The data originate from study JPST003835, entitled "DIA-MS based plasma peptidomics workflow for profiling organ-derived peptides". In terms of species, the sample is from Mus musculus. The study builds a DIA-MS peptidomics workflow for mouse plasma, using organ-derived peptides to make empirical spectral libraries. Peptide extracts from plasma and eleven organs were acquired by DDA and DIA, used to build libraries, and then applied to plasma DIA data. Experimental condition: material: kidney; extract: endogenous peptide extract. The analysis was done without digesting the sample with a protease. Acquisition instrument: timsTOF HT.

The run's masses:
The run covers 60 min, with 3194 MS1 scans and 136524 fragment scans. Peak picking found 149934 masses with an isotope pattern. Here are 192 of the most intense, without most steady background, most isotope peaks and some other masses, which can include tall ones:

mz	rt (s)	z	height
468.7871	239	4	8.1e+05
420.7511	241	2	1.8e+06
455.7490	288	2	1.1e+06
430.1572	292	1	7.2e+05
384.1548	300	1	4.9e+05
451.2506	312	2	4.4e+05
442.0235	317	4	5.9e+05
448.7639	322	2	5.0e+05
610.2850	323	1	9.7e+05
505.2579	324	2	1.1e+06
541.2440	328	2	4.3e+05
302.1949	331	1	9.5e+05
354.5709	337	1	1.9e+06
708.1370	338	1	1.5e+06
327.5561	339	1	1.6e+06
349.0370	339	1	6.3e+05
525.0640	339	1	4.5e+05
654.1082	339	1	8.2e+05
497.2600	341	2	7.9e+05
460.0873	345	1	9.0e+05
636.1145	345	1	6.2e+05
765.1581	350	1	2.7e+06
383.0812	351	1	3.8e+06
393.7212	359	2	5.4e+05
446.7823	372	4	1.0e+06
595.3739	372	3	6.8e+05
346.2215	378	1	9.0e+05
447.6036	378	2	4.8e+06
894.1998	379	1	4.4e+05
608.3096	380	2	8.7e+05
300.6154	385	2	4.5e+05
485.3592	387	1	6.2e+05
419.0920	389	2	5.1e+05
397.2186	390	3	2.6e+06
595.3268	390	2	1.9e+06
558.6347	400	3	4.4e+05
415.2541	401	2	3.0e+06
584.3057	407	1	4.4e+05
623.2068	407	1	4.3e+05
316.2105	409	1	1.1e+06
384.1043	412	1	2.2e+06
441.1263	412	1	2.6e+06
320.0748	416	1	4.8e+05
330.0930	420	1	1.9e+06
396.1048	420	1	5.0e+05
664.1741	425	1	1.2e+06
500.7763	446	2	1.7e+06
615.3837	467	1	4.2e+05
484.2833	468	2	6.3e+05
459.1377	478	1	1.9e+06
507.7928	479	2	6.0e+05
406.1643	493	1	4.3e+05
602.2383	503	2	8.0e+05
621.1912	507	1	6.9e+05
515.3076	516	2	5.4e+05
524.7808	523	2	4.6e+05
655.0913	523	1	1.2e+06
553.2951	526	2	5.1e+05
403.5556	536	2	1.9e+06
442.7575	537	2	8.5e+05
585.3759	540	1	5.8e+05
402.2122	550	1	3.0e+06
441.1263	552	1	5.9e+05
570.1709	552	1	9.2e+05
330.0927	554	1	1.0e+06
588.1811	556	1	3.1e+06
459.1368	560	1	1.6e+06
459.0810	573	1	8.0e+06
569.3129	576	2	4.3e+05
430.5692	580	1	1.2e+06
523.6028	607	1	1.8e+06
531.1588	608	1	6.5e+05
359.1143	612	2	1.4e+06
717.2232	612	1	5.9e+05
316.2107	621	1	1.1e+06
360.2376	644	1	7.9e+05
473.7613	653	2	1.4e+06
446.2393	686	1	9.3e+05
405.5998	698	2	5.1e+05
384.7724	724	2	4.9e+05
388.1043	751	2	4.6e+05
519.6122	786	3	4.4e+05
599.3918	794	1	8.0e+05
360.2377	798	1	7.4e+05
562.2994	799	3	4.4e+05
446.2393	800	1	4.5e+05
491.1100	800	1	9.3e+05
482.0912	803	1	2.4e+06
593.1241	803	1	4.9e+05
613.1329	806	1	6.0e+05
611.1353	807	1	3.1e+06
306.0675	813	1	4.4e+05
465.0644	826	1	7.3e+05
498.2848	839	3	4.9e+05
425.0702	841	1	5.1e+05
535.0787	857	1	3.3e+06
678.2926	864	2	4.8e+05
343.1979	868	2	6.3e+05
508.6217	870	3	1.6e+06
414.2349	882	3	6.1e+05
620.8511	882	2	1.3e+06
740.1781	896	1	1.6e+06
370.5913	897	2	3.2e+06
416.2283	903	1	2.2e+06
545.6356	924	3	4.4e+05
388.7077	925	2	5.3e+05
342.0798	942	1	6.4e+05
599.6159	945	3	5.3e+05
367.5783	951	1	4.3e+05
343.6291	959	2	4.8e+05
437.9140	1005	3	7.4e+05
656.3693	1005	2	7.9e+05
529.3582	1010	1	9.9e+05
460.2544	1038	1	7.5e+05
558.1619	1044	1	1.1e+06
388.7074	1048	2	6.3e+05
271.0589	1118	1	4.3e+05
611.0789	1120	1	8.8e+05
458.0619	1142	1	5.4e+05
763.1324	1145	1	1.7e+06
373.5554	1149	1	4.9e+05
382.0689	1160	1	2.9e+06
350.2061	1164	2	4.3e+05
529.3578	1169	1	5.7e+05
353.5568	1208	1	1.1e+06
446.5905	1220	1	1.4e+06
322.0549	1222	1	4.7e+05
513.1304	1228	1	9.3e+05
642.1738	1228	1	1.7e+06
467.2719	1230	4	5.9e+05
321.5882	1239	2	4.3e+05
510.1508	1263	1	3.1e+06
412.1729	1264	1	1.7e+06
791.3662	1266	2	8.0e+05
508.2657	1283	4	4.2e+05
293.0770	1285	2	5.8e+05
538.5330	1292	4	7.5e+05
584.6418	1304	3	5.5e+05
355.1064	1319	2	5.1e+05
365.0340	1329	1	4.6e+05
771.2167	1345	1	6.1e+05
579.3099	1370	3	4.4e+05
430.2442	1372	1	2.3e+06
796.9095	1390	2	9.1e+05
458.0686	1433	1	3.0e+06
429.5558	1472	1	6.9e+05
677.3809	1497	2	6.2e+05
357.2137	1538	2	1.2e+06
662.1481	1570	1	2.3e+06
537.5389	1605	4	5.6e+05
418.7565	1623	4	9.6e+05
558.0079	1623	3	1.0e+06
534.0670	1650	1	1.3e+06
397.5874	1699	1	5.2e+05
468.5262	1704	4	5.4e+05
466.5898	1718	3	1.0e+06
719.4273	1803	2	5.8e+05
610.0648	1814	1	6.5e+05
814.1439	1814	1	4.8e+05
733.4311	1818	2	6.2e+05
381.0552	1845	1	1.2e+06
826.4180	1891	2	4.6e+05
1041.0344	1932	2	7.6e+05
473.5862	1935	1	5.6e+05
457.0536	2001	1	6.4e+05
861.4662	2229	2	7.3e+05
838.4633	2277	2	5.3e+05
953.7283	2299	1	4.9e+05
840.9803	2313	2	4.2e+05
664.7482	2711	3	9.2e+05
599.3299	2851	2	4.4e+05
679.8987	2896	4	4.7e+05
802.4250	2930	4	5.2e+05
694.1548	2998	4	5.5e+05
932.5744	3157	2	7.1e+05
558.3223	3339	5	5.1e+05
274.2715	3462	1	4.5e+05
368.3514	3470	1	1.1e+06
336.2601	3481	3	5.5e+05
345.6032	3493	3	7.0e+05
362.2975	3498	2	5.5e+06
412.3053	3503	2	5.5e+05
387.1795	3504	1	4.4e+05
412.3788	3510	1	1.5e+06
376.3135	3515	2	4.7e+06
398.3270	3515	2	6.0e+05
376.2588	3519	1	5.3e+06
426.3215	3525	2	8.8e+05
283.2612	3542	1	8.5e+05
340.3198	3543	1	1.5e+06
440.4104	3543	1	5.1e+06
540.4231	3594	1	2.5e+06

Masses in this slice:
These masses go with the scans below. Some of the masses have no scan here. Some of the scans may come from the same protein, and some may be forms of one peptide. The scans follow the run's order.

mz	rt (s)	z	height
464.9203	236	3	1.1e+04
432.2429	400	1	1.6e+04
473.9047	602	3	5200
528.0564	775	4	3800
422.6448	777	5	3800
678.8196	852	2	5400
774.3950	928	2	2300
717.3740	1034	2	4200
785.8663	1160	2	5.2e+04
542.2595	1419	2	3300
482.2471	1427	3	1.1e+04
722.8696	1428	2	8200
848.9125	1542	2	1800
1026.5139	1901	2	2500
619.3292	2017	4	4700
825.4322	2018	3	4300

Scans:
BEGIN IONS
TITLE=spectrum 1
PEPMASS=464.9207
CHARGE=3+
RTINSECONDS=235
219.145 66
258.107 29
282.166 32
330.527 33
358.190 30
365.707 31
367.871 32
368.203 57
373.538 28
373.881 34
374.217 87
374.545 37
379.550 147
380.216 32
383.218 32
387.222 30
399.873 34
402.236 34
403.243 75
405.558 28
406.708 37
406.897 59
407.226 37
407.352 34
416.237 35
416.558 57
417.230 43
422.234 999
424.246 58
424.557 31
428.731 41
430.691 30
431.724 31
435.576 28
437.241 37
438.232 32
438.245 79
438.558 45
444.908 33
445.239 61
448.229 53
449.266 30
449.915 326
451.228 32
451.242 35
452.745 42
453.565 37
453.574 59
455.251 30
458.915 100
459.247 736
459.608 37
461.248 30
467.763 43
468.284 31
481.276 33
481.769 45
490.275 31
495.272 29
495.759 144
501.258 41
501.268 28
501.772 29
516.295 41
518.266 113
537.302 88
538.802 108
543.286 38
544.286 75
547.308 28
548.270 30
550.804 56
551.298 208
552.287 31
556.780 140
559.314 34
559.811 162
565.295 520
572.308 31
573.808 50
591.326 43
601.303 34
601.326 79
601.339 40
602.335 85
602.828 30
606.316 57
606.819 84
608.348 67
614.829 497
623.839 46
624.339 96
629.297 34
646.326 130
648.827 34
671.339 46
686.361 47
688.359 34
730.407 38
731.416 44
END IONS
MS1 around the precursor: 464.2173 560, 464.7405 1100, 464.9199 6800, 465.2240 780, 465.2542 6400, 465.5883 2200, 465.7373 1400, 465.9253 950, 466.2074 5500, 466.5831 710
Likeliest peptide: FVRSTRQSRQQ
ID confidence: 99%
From: 5-taurinomethyluridine-[tRNA] synthase subunit MTO1, mitochondrial (Mto1, Q923Z3)
Ions assigned: a2 = 219.145, y2-NH3 = 258.107, b6-NH3++ = 365.707, b6++ = 374.217, b3 = 403.243, b7++ = 438.245, p-H2O+++ = 458.915, p-NH3+++ = 459.247, b8++ = 481.769, b4 = 490.275, y8++ = 495.759, y4 = 518.266, b9-H2O++ = 550.804, b9-NH3++ = 551.298, b9++ = 559.811, y9-NH3++ = 565.295, y9++ = 573.808, b5 = 591.326, b10-H2O++ = 614.829, b10++ = 623.839, y5-NH3 = 629.297, y5 = 646.326, b6-NH3 = 730.407

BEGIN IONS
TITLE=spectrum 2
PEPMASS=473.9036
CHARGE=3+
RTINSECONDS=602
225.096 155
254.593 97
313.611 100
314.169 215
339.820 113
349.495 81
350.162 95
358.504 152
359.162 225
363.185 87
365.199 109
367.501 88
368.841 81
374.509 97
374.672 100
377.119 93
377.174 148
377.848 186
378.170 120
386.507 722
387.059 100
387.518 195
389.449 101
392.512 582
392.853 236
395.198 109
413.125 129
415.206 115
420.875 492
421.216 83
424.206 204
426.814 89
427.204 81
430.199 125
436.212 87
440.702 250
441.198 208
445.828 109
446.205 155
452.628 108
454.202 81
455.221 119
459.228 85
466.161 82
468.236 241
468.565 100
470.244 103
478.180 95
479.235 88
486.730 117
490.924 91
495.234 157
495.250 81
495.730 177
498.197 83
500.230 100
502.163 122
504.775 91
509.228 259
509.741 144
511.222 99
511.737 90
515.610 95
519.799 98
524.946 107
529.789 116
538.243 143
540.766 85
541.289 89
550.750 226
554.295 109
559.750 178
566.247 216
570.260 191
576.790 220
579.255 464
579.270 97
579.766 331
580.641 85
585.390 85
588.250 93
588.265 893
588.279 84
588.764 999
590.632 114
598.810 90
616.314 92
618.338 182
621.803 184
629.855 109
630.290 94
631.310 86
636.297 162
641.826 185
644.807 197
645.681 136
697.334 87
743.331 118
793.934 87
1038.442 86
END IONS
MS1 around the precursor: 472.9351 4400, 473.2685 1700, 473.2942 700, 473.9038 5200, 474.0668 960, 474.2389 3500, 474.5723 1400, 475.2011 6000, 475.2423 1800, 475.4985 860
Likeliest peptide: HSGSERPEHTGLL
ID confidence: 99%
From: Basal cell adhesion molecule (Bcam, Q9R069)
Ions assigned: b2 = 225.096, b8++ = 440.702, p-NH3+++ = 468.236, b5 = 498.197, b9-H2O++ = 500.230, b9++ = 509.228, b10-H2O++ = 550.750, b10++ = 559.750, b11-H2O++ = 579.255, b11++ = 588.265, b11++ M+1 = 588.764, b6-H2O = 636.297, y12++ = 641.826, b12++ = 644.807

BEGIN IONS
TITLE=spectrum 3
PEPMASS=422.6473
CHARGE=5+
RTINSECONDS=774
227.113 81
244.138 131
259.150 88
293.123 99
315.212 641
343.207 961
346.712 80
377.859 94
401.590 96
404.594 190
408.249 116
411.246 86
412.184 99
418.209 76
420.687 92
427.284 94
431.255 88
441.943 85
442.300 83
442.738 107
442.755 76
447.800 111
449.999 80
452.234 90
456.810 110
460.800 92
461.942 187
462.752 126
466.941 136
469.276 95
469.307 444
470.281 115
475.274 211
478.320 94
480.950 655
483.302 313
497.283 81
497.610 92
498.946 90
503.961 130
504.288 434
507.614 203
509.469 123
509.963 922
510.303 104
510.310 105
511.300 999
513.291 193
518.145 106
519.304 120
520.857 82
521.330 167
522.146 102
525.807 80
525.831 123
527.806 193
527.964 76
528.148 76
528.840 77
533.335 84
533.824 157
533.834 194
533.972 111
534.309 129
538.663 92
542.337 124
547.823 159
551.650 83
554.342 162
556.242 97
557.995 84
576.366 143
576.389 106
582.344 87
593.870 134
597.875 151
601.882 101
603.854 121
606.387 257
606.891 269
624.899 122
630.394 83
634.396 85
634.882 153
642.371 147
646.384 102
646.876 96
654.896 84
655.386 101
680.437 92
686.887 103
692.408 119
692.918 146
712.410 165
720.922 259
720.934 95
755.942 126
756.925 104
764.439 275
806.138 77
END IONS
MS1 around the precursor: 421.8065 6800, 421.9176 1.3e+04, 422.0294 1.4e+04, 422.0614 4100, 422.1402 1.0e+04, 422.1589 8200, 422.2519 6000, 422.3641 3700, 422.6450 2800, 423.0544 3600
Likeliest peptide: RSVPAASGGDKEAVARRLLR
ID confidence: 90%
From: Neurabin-2 (Ppp1r9b, Q6R891)
Ions assigned: b2-NH3 = 227.113, b2 = 244.138, a3 = 315.212, b3 = 343.207, y10+++ = 404.594, y7++ = 442.300, y12+++ = 461.942, y8-NH3++ = 469.307, y13+++ = 480.950, a5 = 483.302, y14+++ = 509.963, b5 = 511.300, y9-H2O++ = 533.335, y9-NH3++ = 533.824, y9++ = 542.337, a6 = 554.342, b6 = 582.344, y10-NH3++ = 597.875, y10++ = 606.387, y10++ M+1 = 606.891, y11-H2O++ = 654.896, y11-NH3++ = 655.386, y12++ = 692.408, y13-NH3++ = 712.410, y13++ = 720.922, y14++ = 764.439

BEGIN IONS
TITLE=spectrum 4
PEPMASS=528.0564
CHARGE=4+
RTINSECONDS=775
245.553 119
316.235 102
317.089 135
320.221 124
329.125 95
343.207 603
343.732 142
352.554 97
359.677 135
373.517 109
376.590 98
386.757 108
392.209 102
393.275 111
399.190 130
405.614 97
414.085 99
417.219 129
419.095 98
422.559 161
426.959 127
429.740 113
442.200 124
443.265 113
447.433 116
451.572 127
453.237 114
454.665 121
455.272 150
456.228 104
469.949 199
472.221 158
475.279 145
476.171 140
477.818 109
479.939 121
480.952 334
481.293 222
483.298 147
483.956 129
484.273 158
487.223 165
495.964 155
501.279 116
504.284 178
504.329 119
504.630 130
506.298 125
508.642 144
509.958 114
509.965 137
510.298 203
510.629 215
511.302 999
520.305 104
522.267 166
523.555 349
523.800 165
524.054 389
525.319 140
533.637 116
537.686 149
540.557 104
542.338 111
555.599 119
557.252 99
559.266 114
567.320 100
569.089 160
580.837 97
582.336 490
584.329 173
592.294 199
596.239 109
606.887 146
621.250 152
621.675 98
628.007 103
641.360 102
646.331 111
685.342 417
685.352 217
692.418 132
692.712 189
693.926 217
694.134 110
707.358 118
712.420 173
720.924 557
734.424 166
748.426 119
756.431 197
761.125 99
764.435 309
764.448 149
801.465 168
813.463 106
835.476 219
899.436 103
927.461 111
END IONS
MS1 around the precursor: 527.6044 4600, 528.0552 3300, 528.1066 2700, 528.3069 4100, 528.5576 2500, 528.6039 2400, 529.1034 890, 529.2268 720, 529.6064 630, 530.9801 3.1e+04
The same neutral mass as scan 3, in a different charge state and at about the same time. The peaks in common include scan 3's b5, b6, y9++, y12++, y13++, y13+++, y14++ and y14+++.
Likeliest peptide: RSVPAASGGDKEAVARRLLR
ID confidence: 90%
From: Neurabin-2 (Ppp1r9b, Q6R891)
Ions assigned: b3 = 343.207, b9++ = 392.209, y8++ = 477.818, y13+++ = 480.952, y14+++ = 509.965, y14+++ M+1 = 510.298, y14+++ M+2 = 510.629, b5 = 511.302, p-H2O++++ = 523.555, p-NH3++++ = 523.800, p-NH3++++ M+1 = 524.054, y15+++ = 533.637, y9++ = 542.338, b6 = 582.336, y12++ = 692.418, y13-NH3++ = 712.420, y13++ = 720.924, y14++ = 764.435, y16++ = 835.476

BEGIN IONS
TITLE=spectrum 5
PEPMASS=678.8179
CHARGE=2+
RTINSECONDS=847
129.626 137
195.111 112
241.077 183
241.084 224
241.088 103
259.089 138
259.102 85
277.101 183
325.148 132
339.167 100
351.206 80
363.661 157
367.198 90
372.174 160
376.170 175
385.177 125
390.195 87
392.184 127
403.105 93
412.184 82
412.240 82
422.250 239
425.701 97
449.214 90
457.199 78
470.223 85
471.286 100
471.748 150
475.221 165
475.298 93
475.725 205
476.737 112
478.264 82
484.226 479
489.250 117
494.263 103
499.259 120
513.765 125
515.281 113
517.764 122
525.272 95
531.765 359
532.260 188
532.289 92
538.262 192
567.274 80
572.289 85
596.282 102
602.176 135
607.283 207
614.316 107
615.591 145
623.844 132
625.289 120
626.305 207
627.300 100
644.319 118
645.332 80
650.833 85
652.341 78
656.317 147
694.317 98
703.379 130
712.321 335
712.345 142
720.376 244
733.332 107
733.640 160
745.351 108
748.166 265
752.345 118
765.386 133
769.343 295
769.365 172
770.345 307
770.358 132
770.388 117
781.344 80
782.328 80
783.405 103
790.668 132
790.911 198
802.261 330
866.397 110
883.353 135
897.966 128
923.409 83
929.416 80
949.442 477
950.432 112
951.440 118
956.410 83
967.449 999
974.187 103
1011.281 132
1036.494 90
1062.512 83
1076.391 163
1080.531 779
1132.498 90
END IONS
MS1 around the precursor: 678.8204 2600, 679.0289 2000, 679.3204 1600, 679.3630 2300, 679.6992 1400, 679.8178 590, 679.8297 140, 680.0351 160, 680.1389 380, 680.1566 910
Likeliest peptide: APPSGGASSGPTIEE
ID confidence: 90%
Not ruled out: PAPSGGASSGPTIEE 10%
The peaks leave doubt about the order of one residue pair.
From: Heat shock cognate 71 kDa protein (Hspa8, P63017)
Ions assigned under the best match: y2-H2O = 259.089, y2 = 277.101, int(PPSG) = 339.167, y3-H2O = 372.174, b6-H2O = 449.214, int(PSGGAS) = 457.199, b7 = 538.262, b8-H2O = 607.283, b8 = 625.289, y6-H2O = 627.300, b9-H2O = 694.317, b9 = 712.321, b10 = 769.343, b11 = 866.397, y10-H2O = 929.416, b12-H2O = 949.442, b12 = 967.449, b13-H2O = 1062.512, b13 = 1080.531

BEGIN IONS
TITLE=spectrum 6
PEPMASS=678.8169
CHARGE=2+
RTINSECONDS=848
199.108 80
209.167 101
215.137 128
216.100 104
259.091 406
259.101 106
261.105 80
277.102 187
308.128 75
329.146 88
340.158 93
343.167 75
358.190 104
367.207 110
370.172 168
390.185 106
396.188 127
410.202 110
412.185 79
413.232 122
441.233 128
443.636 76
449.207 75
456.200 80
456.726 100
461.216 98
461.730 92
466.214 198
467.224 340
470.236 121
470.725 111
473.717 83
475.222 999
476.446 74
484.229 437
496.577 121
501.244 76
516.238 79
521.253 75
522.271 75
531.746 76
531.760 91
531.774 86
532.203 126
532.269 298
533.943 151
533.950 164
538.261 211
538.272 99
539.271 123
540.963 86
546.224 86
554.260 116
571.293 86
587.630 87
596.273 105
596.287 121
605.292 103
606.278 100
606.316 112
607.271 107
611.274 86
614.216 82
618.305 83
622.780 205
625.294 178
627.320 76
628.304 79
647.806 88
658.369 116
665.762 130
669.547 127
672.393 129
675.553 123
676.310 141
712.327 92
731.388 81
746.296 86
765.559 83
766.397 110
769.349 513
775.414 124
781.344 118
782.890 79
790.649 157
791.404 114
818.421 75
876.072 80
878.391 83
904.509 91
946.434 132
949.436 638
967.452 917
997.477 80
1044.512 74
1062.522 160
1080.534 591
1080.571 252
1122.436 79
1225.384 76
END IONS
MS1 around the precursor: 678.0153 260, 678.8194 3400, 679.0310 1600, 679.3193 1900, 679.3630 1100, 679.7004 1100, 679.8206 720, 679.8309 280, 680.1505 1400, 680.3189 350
Same precursor as scan 5 and at about the same time. The peaks in common include that scan's b7, b8, b9, b10, b12, b13 and y2.
Likeliest peptide: APPSGGASSGPTIEE
ID confidence: 98%
From: Heat shock cognate 71 kDa protein (Hspa8, P63017)
Ions assigned: int(GAS) = 216.100, y2-H2O = 259.091, y2 = 277.102, int(SSGP) = 329.146, int(PSGGA) = 370.172, y3 = 390.185, int(PPSGG) = 396.188, b5 = 410.202, int(PTIE) = 441.233, b6-H2O = 449.207, b6 = 467.224, b7 = 538.261, b8 = 625.294, b9 = 712.327, b10 = 769.349, b12-H2O = 949.436, b12 = 967.452, b13-H2O = 1062.522, b13 = 1080.534

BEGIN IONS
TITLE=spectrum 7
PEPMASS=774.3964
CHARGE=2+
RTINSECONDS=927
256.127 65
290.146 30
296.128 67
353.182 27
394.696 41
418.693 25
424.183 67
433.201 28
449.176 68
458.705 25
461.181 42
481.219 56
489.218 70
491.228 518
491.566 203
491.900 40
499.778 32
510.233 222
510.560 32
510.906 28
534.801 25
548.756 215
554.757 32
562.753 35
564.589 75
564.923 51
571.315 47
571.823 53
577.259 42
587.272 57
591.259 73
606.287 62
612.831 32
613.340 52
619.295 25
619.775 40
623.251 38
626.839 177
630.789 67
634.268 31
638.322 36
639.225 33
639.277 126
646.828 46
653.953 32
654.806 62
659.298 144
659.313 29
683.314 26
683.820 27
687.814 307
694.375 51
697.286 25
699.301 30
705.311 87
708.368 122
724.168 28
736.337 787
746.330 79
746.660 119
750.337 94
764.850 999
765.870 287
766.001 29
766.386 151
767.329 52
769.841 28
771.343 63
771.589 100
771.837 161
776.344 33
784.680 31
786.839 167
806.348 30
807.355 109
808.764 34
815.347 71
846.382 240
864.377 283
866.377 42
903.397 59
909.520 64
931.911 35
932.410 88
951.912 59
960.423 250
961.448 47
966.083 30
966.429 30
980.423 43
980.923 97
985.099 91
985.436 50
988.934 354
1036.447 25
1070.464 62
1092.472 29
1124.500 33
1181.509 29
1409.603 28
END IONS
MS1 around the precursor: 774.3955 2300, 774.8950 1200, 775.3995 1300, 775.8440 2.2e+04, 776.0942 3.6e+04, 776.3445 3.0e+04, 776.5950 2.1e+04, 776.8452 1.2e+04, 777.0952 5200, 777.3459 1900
Likeliest peptide: SPAPSTRVITNQYN
ID confidence: 90%
From: PDZ and LIM domain protein 1 (Pdlim1, O70400)
Ions assigned: b3 = 256.127, y2 = 296.128, b4 = 353.182, y3 = 424.183, b12++ = 626.839, y11-NH3++ = 638.322, y5 = 639.277, y11++ = 646.828, b13++ = 708.368, p-NH3++ = 765.870, b9 = 909.520

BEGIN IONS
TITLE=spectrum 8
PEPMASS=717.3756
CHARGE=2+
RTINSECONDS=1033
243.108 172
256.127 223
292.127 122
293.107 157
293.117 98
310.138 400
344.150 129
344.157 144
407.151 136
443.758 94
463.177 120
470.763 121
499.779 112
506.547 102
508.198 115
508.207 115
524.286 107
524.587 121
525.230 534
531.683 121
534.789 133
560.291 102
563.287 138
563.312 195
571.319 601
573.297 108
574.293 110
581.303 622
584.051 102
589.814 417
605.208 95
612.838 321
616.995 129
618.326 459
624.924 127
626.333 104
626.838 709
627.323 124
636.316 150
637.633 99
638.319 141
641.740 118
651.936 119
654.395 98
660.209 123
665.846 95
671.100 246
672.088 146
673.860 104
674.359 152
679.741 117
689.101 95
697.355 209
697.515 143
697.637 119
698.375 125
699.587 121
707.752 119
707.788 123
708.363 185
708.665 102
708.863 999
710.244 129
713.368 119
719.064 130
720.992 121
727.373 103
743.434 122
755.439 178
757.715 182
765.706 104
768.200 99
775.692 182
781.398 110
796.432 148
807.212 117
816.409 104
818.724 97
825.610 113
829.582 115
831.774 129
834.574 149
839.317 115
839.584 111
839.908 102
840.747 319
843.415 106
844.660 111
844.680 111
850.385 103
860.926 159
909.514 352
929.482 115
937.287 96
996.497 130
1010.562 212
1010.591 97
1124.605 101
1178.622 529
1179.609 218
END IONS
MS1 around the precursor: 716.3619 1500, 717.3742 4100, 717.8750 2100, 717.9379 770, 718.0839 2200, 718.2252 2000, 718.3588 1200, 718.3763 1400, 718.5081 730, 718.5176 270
Relative to scan 7, the neutral mass is about 114.04 Da lighter. Shared peaks include scan 7's b3, b9 and b12++. Shifted by that mass, divided by the ion's charge: scan 7's y3 to 310.138 (y2 here), y5 to 525.230 (y4 here), y11++ to 589.814 (y10++ here).
Likeliest peptide: SPAPSTRVITNQY
ID confidence: 99%
From: PDZ and LIM domain protein 1 (Pdlim1, O70400)
Ions assigned: b3 = 256.127, y2-H2O = 292.127, y2-NH3 = 293.117, y2 = 310.138, int(TNQ) = 344.157, y3-NH3 = 407.151, y4-NH3 = 508.207, y4 = 525.230, y10-NH3++ = 581.303, y10++ = 589.814, b12-NH3++ = 618.326, b12++ = 626.838, y5 = 638.319, int(PSTRVI) = 654.395, y12++ = 673.860, y12++ M+1 = 674.359, b7 = 697.355, p-H2O++ = 708.363, p-NH3++ = 708.863, b8 = 796.432, b9 = 909.514, b10 = 1010.562, b11 = 1124.605, y10 = 1178.622

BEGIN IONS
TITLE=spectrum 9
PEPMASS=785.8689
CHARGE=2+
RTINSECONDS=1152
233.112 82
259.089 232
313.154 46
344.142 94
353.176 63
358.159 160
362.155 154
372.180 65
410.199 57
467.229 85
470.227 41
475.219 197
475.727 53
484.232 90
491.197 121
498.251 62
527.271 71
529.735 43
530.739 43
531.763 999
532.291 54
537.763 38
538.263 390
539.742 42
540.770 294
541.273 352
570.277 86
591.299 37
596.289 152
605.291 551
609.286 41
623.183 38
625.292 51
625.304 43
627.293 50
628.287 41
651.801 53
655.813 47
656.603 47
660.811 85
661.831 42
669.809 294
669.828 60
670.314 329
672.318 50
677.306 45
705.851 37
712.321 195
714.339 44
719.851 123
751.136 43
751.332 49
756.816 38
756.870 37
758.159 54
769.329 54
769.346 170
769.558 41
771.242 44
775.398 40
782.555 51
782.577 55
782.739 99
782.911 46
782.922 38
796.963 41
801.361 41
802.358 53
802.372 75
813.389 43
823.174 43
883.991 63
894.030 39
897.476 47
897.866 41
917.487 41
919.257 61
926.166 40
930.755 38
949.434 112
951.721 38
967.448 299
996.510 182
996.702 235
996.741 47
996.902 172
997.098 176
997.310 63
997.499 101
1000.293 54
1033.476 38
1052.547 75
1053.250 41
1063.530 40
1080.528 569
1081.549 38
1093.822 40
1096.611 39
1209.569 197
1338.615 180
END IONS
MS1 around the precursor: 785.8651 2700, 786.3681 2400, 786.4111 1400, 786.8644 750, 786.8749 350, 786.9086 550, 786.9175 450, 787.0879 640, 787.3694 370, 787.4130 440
Relative to scan 5, the neutral mass is about 214.10 Da heavier. The peaks in common include scan 5's b7, b8, b9, b10, b12 and b13. Moved by the same mass: that scan's y2 to 491.197 (y4 here).
Likeliest peptide: APPSGGASSGPTIEEVD
ID confidence: 98%
From: Heat shock cognate 71 kDa protein (Hspa8, P63017)
Ions assigned: y2 = 233.112, y3-H2O = 344.142, b4 = 353.176, int(EEV) = 358.159, y3 = 362.155, b5 = 410.199, b6 = 467.229, y4 = 491.197, b7 = 538.263, int(PTIEE) = 570.277, b8 = 625.292, b9 = 712.321, b10-H2O = 751.332, b10 = 769.346, y7 = 802.372, b12-H2O = 949.434, b12 = 967.448, y10 = 1033.476, b13 = 1080.528, b14 = 1209.569, b15 = 1338.615

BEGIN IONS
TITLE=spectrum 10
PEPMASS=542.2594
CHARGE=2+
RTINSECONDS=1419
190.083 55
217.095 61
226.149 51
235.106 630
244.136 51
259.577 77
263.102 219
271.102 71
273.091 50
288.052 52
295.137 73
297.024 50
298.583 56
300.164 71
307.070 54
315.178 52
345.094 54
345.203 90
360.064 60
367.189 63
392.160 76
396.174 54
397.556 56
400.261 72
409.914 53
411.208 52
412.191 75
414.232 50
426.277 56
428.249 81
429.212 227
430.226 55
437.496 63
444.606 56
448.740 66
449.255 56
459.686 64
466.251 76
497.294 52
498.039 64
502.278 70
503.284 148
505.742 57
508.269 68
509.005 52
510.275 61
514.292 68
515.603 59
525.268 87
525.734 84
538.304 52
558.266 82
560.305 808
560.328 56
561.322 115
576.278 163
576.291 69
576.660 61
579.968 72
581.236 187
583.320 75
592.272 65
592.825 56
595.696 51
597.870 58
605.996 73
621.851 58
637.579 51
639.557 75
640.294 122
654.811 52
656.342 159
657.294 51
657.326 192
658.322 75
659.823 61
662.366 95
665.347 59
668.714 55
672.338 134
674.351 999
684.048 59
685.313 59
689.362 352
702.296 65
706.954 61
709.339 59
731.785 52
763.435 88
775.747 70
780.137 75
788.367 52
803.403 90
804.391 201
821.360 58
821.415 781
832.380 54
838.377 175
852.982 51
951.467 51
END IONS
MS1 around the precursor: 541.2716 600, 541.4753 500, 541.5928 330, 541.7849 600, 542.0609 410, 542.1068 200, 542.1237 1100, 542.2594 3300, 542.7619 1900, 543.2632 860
Likeliest peptide: DFFNGKELN
ID confidence: 99%
From: Heat shock cognate 71 kDa protein (Hspa8, P63017) (or a close relative)
Ions assigned: a2 = 235.106, b2 = 263.102, b3-H2O = 392.160, y7++ = 411.208, int(GKEL) = 428.249, int(NGKE) = 429.212, y4 = 503.284, y5 = 560.305, b5 = 581.236, y6-H2O = 656.342, y6-NH3 = 657.326, y6 = 674.351, b6 = 709.339, y7-H2O = 803.403, y7-NH3 = 804.391, b7-NH3 = 821.360, y7 = 821.415, b7 = 838.377, b8 = 951.467

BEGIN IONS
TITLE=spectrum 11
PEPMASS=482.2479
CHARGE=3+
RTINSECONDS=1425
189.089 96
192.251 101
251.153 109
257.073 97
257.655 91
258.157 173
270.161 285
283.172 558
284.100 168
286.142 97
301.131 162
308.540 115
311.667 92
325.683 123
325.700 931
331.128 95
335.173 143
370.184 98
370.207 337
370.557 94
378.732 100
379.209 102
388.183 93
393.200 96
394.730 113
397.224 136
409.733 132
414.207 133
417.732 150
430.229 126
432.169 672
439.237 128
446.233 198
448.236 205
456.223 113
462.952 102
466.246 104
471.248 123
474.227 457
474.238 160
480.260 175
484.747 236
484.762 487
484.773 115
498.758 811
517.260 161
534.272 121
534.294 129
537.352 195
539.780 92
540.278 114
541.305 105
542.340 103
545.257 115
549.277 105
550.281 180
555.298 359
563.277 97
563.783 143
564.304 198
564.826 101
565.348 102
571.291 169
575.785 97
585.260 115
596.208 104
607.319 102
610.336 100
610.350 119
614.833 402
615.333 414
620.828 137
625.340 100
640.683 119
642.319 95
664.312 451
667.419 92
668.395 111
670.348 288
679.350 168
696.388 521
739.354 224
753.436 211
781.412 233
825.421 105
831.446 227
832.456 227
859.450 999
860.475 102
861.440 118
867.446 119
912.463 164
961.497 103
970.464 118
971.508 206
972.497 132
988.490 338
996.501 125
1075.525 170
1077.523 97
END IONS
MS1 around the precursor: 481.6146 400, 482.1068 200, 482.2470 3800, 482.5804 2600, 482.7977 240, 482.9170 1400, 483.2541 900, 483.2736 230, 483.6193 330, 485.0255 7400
Likeliest peptide: SETRPPLMYHLT
ID confidence: 99%
From: IgG receptor FcRn large subunit p51 (Fcgrt, Q61559)
Ions assigned: a2 = 189.089, b5++ = 286.142, y3 = 370.207, int(MYH) = 432.169, int(PPLM) = 439.237, a4 = 446.233, b4-H2O = 456.223, b4 = 474.227, int(LMYH) = 545.257, y9-H2O++ = 555.298, y9++ = 564.304, b5 = 571.291, y10++ = 614.833, y10++ M+1 = 615.333, y5 = 664.312, y11-H2O++ = 670.348, y11++ = 679.350, int(PPLMYH) = 739.354, b7 = 781.412, b8 = 912.463, y8 = 971.508, b9 = 1075.525

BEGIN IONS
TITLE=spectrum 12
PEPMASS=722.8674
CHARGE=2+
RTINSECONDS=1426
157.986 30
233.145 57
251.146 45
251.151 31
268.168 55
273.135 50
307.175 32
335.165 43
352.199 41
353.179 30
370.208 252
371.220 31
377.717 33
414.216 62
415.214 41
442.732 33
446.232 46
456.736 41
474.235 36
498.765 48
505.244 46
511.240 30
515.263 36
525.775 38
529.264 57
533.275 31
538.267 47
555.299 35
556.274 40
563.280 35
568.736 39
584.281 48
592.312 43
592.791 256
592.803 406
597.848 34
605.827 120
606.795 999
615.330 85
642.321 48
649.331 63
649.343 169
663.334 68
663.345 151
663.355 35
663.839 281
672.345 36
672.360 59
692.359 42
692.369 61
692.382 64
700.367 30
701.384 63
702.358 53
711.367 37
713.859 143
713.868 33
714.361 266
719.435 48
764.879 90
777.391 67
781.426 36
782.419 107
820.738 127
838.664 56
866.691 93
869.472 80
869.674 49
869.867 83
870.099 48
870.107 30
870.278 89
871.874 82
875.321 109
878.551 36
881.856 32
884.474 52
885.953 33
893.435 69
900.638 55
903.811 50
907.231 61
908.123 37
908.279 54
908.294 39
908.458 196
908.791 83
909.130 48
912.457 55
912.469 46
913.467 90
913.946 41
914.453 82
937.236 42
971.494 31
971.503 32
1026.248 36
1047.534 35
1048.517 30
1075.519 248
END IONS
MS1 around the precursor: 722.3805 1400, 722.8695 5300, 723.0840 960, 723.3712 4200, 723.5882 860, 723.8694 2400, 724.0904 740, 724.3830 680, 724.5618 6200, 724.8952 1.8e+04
Same neutral mass as scan 11, at another charge and at about the same time. The peaks in common include that scan's b4, b7, b8, b9, y3 and y8.
Likeliest peptide: SETRPPLMYHLT
ID confidence: 99%
From: IgG receptor FcRn large subunit p51 (Fcgrt, Q61559)
Ions assigned: y2 = 233.145, y3-H2O = 352.199, y3 = 370.208, int(YHL) = 414.216, b8++ = 456.736, b4 = 474.235, int(PLMY) = 505.244, y4-H2O = 515.263, b9-H2O++ = 529.264, y4 = 533.275, b9++ = 538.267, y9-H2O++ = 555.299, y10-H2O++ = 605.827, b10++ = 606.795, b11++ = 663.334, p-H2O++ = 713.859, p-NH3++ = 714.361, y6 = 777.391, b7 = 781.426, b8 = 912.457, y8 = 971.503, a9 = 1047.534, b9 = 1075.519

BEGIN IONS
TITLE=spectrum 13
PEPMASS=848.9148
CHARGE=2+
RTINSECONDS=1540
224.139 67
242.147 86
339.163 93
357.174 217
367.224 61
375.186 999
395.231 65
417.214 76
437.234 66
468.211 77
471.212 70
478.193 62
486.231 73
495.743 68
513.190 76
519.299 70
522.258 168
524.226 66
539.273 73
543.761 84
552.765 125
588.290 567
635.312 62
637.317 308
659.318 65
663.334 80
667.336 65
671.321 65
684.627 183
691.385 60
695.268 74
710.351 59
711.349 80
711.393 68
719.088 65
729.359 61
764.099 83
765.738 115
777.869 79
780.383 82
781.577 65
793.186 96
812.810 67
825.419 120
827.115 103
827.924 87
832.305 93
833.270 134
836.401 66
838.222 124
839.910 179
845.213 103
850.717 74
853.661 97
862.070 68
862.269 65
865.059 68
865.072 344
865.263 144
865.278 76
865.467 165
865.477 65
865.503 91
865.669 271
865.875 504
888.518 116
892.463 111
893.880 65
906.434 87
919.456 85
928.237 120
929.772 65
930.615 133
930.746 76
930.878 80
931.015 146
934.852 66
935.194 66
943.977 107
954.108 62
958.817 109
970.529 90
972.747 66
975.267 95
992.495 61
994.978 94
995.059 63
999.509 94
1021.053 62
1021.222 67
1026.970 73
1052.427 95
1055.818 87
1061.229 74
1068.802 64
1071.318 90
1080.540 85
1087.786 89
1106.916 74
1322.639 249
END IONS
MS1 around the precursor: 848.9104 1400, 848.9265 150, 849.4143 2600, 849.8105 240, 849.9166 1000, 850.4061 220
Likeliest peptide: LPPEAEPQGANAFPATS
ID confidence: 90%
From: IgG receptor FcRn large subunit p51 (Fcgrt, Q61559)
Ions assigned: y4-H2O = 357.174, y4 = 375.186, b4 = 437.234, y5 = 522.258, b6 = 637.317, p-H2O++ = 839.910, b9 = 919.456, b13 = 1322.639

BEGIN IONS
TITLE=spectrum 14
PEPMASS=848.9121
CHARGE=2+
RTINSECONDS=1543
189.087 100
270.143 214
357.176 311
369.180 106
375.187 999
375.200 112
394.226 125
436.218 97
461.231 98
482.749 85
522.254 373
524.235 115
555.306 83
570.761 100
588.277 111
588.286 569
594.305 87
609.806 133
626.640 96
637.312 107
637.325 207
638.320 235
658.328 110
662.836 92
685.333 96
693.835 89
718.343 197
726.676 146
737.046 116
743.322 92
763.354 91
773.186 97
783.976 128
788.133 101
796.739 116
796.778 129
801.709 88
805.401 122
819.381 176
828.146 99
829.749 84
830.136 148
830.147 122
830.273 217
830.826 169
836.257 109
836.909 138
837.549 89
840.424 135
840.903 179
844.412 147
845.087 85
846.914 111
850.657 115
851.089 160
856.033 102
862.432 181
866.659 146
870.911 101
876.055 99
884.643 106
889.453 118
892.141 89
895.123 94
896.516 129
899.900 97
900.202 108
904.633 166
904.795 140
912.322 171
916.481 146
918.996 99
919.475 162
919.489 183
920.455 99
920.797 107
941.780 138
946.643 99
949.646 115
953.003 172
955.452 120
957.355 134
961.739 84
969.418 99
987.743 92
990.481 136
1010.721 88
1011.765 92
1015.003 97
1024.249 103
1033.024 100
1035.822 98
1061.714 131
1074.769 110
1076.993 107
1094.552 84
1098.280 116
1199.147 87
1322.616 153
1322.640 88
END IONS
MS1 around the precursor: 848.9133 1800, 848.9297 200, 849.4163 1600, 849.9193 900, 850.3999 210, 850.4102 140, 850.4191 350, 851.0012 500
The same precursor as scan 13 and at about the same time. Recurring here: that scan's b6, b13, y4 and y5.
Likeliest peptide: LPPEAEPQGANAFPATS
ID confidence: 90%
From: IgG receptor FcRn large subunit p51 (Fcgrt, Q61559)
Ions assigned: y2-H2O = 189.087, y4-H2O = 357.176, y4 = 375.187, y5 = 522.254, b6 = 637.325, b8-H2O = 844.412, b8 = 862.432, b10 = 990.481, b13 = 1322.640

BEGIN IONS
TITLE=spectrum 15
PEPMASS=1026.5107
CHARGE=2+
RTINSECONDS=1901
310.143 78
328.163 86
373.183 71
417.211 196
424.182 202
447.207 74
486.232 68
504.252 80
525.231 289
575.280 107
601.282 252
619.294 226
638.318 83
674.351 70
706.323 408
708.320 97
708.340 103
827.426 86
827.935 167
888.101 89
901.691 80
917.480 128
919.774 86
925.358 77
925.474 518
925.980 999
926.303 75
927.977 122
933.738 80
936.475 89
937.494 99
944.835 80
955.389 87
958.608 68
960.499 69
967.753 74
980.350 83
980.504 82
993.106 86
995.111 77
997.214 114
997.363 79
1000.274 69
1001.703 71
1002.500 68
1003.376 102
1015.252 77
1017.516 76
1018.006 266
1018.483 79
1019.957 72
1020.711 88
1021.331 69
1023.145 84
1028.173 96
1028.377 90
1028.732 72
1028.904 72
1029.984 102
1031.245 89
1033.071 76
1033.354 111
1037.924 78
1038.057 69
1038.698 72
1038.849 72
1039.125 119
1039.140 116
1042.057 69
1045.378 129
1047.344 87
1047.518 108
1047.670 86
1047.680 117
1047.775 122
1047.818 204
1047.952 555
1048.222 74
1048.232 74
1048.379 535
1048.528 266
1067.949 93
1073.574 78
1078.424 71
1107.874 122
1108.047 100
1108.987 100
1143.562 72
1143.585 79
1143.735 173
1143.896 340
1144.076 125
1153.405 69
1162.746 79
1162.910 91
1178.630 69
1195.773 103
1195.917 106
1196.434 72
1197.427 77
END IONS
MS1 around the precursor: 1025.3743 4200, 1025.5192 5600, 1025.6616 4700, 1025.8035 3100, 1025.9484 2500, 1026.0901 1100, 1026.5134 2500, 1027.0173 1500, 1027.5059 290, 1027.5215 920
Against scan 8, this peptide measures about 618.27 Da heavier. Recurring here: scan 8's y2, y4, y5 and y10.
Likeliest peptide: AMPFTASPAPSTRVITNQY
ID confidence: 99%
From: PDZ and LIM domain protein 1 (Pdlim1, O70400)
Ions assigned: y2 = 310.143, y3 = 424.182, b4 = 447.207, y4 = 525.231, b6-H2O = 601.282, b6 = 619.294, y5 = 638.318, b7 = 706.323, y17++ = 925.474, y17++ M+1 = 925.980, p-H2O++ = 1017.516, p-NH3++ = 1018.006, y10 = 1178.630

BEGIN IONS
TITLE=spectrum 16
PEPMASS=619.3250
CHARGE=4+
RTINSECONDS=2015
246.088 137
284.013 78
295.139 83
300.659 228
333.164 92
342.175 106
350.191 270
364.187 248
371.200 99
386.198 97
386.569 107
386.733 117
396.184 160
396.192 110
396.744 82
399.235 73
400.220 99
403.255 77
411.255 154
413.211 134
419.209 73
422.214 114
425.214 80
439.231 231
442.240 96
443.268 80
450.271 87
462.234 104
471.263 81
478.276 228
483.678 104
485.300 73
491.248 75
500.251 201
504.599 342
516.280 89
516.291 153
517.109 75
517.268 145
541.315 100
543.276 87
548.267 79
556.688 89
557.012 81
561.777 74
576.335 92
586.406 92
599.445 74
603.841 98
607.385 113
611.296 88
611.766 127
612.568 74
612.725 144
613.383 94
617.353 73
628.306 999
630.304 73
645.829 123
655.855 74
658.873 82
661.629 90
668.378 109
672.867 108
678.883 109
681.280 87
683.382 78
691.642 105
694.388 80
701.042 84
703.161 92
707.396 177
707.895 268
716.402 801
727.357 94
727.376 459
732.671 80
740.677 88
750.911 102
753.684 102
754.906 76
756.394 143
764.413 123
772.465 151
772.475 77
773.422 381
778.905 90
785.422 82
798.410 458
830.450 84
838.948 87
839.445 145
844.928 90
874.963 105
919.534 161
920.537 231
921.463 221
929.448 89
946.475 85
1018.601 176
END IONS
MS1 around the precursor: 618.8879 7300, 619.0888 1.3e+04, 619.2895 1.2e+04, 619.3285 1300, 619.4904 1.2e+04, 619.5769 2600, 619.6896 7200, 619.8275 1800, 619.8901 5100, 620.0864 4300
Likeliest peptide: DAAKNQVAMNPTNTVFDAKRLIG
ID confidence: 99%
From: Heat shock cognate 71 kDa protein (Hspa8, P63017)
Ions assigned: int(NQV) = 342.175, b7++ = 364.187, b4 = 386.198, y7++ = 386.733, int(NQVA) = 413.211, int(AKNQ) = 442.240, int(NTVF) = 462.234, b5 = 500.251, b11-H2O++ = 561.777, y5 = 586.406, y11++ = 617.353, b6 = 628.306, y12-H2O++ = 658.873, y13-H2O++ = 707.396, y13-NH3++ = 707.895, y13++ = 716.402, b7 = 727.376, y14-H2O++ = 764.413, y7 = 772.465, y14++ = 773.422, b8 = 798.410, y15++ = 838.948, y15++ M+1 = 839.445, y8 = 919.534, b9 = 929.448, y9 = 1018.601

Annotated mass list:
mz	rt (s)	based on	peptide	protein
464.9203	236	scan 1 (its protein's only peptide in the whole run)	FVRSTRQSRQQ	Mto1 (rests on one peptide)
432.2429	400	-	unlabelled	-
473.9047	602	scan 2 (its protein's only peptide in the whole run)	HSGSERPEHTGLL	Bcam (rests on one peptide)
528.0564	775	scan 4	RSVPAASGGDKEAVARRLLR	Ppp1r9b
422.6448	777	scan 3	RSVPAASGGDKEAVARRLLR	Ppp1r9b
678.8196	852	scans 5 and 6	APPSGGASSGPTIEE	Hspa8
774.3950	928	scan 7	SPAPSTRVITNQYN	Pdlim1
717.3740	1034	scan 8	SPAPSTRVITNQY	Pdlim1
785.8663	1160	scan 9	APPSGGASSGPTIEEVD	Hspa8
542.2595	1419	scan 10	DFFNGKELN	Hspa8 (or a close relative)
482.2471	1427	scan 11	SETRPPLMYHLT	Fcgrt
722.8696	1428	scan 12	SETRPPLMYHLT	Fcgrt
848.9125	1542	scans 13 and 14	LPPEAEPQGANAFPATS	Fcgrt
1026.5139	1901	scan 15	AMPFTASPAPSTRVITNQY	Pdlim1
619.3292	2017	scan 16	DAAKNQVAMNPTNTVFDAKRLIG	Hspa8
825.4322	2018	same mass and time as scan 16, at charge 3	DAAKNQVAMNPTNTVFDAKRLIG	Hspa8

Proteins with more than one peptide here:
- Scans 5, 6, 9, 10 and 16: 4 peptides of Heat shock cognate 71 kDa protein (Hspa8, P63017). These scans cover residues 53-75, 352-360 and 630-646 of its 646 residues. 1 of the peptides could also come from a close relative.
- Scans 7, 8 and 15: 3 peptides of PDZ and LIM domain protein 1 (Pdlim1, O70400). These scans cover residues 124-143 of its 327 residues.
- Scans 11, 12, 13 and 14: 2 peptides of IgG receptor FcRn large subunit p51 (Fcgrt, Q61559). These scans cover residues 22-33 and 349-365 of its 365 residues.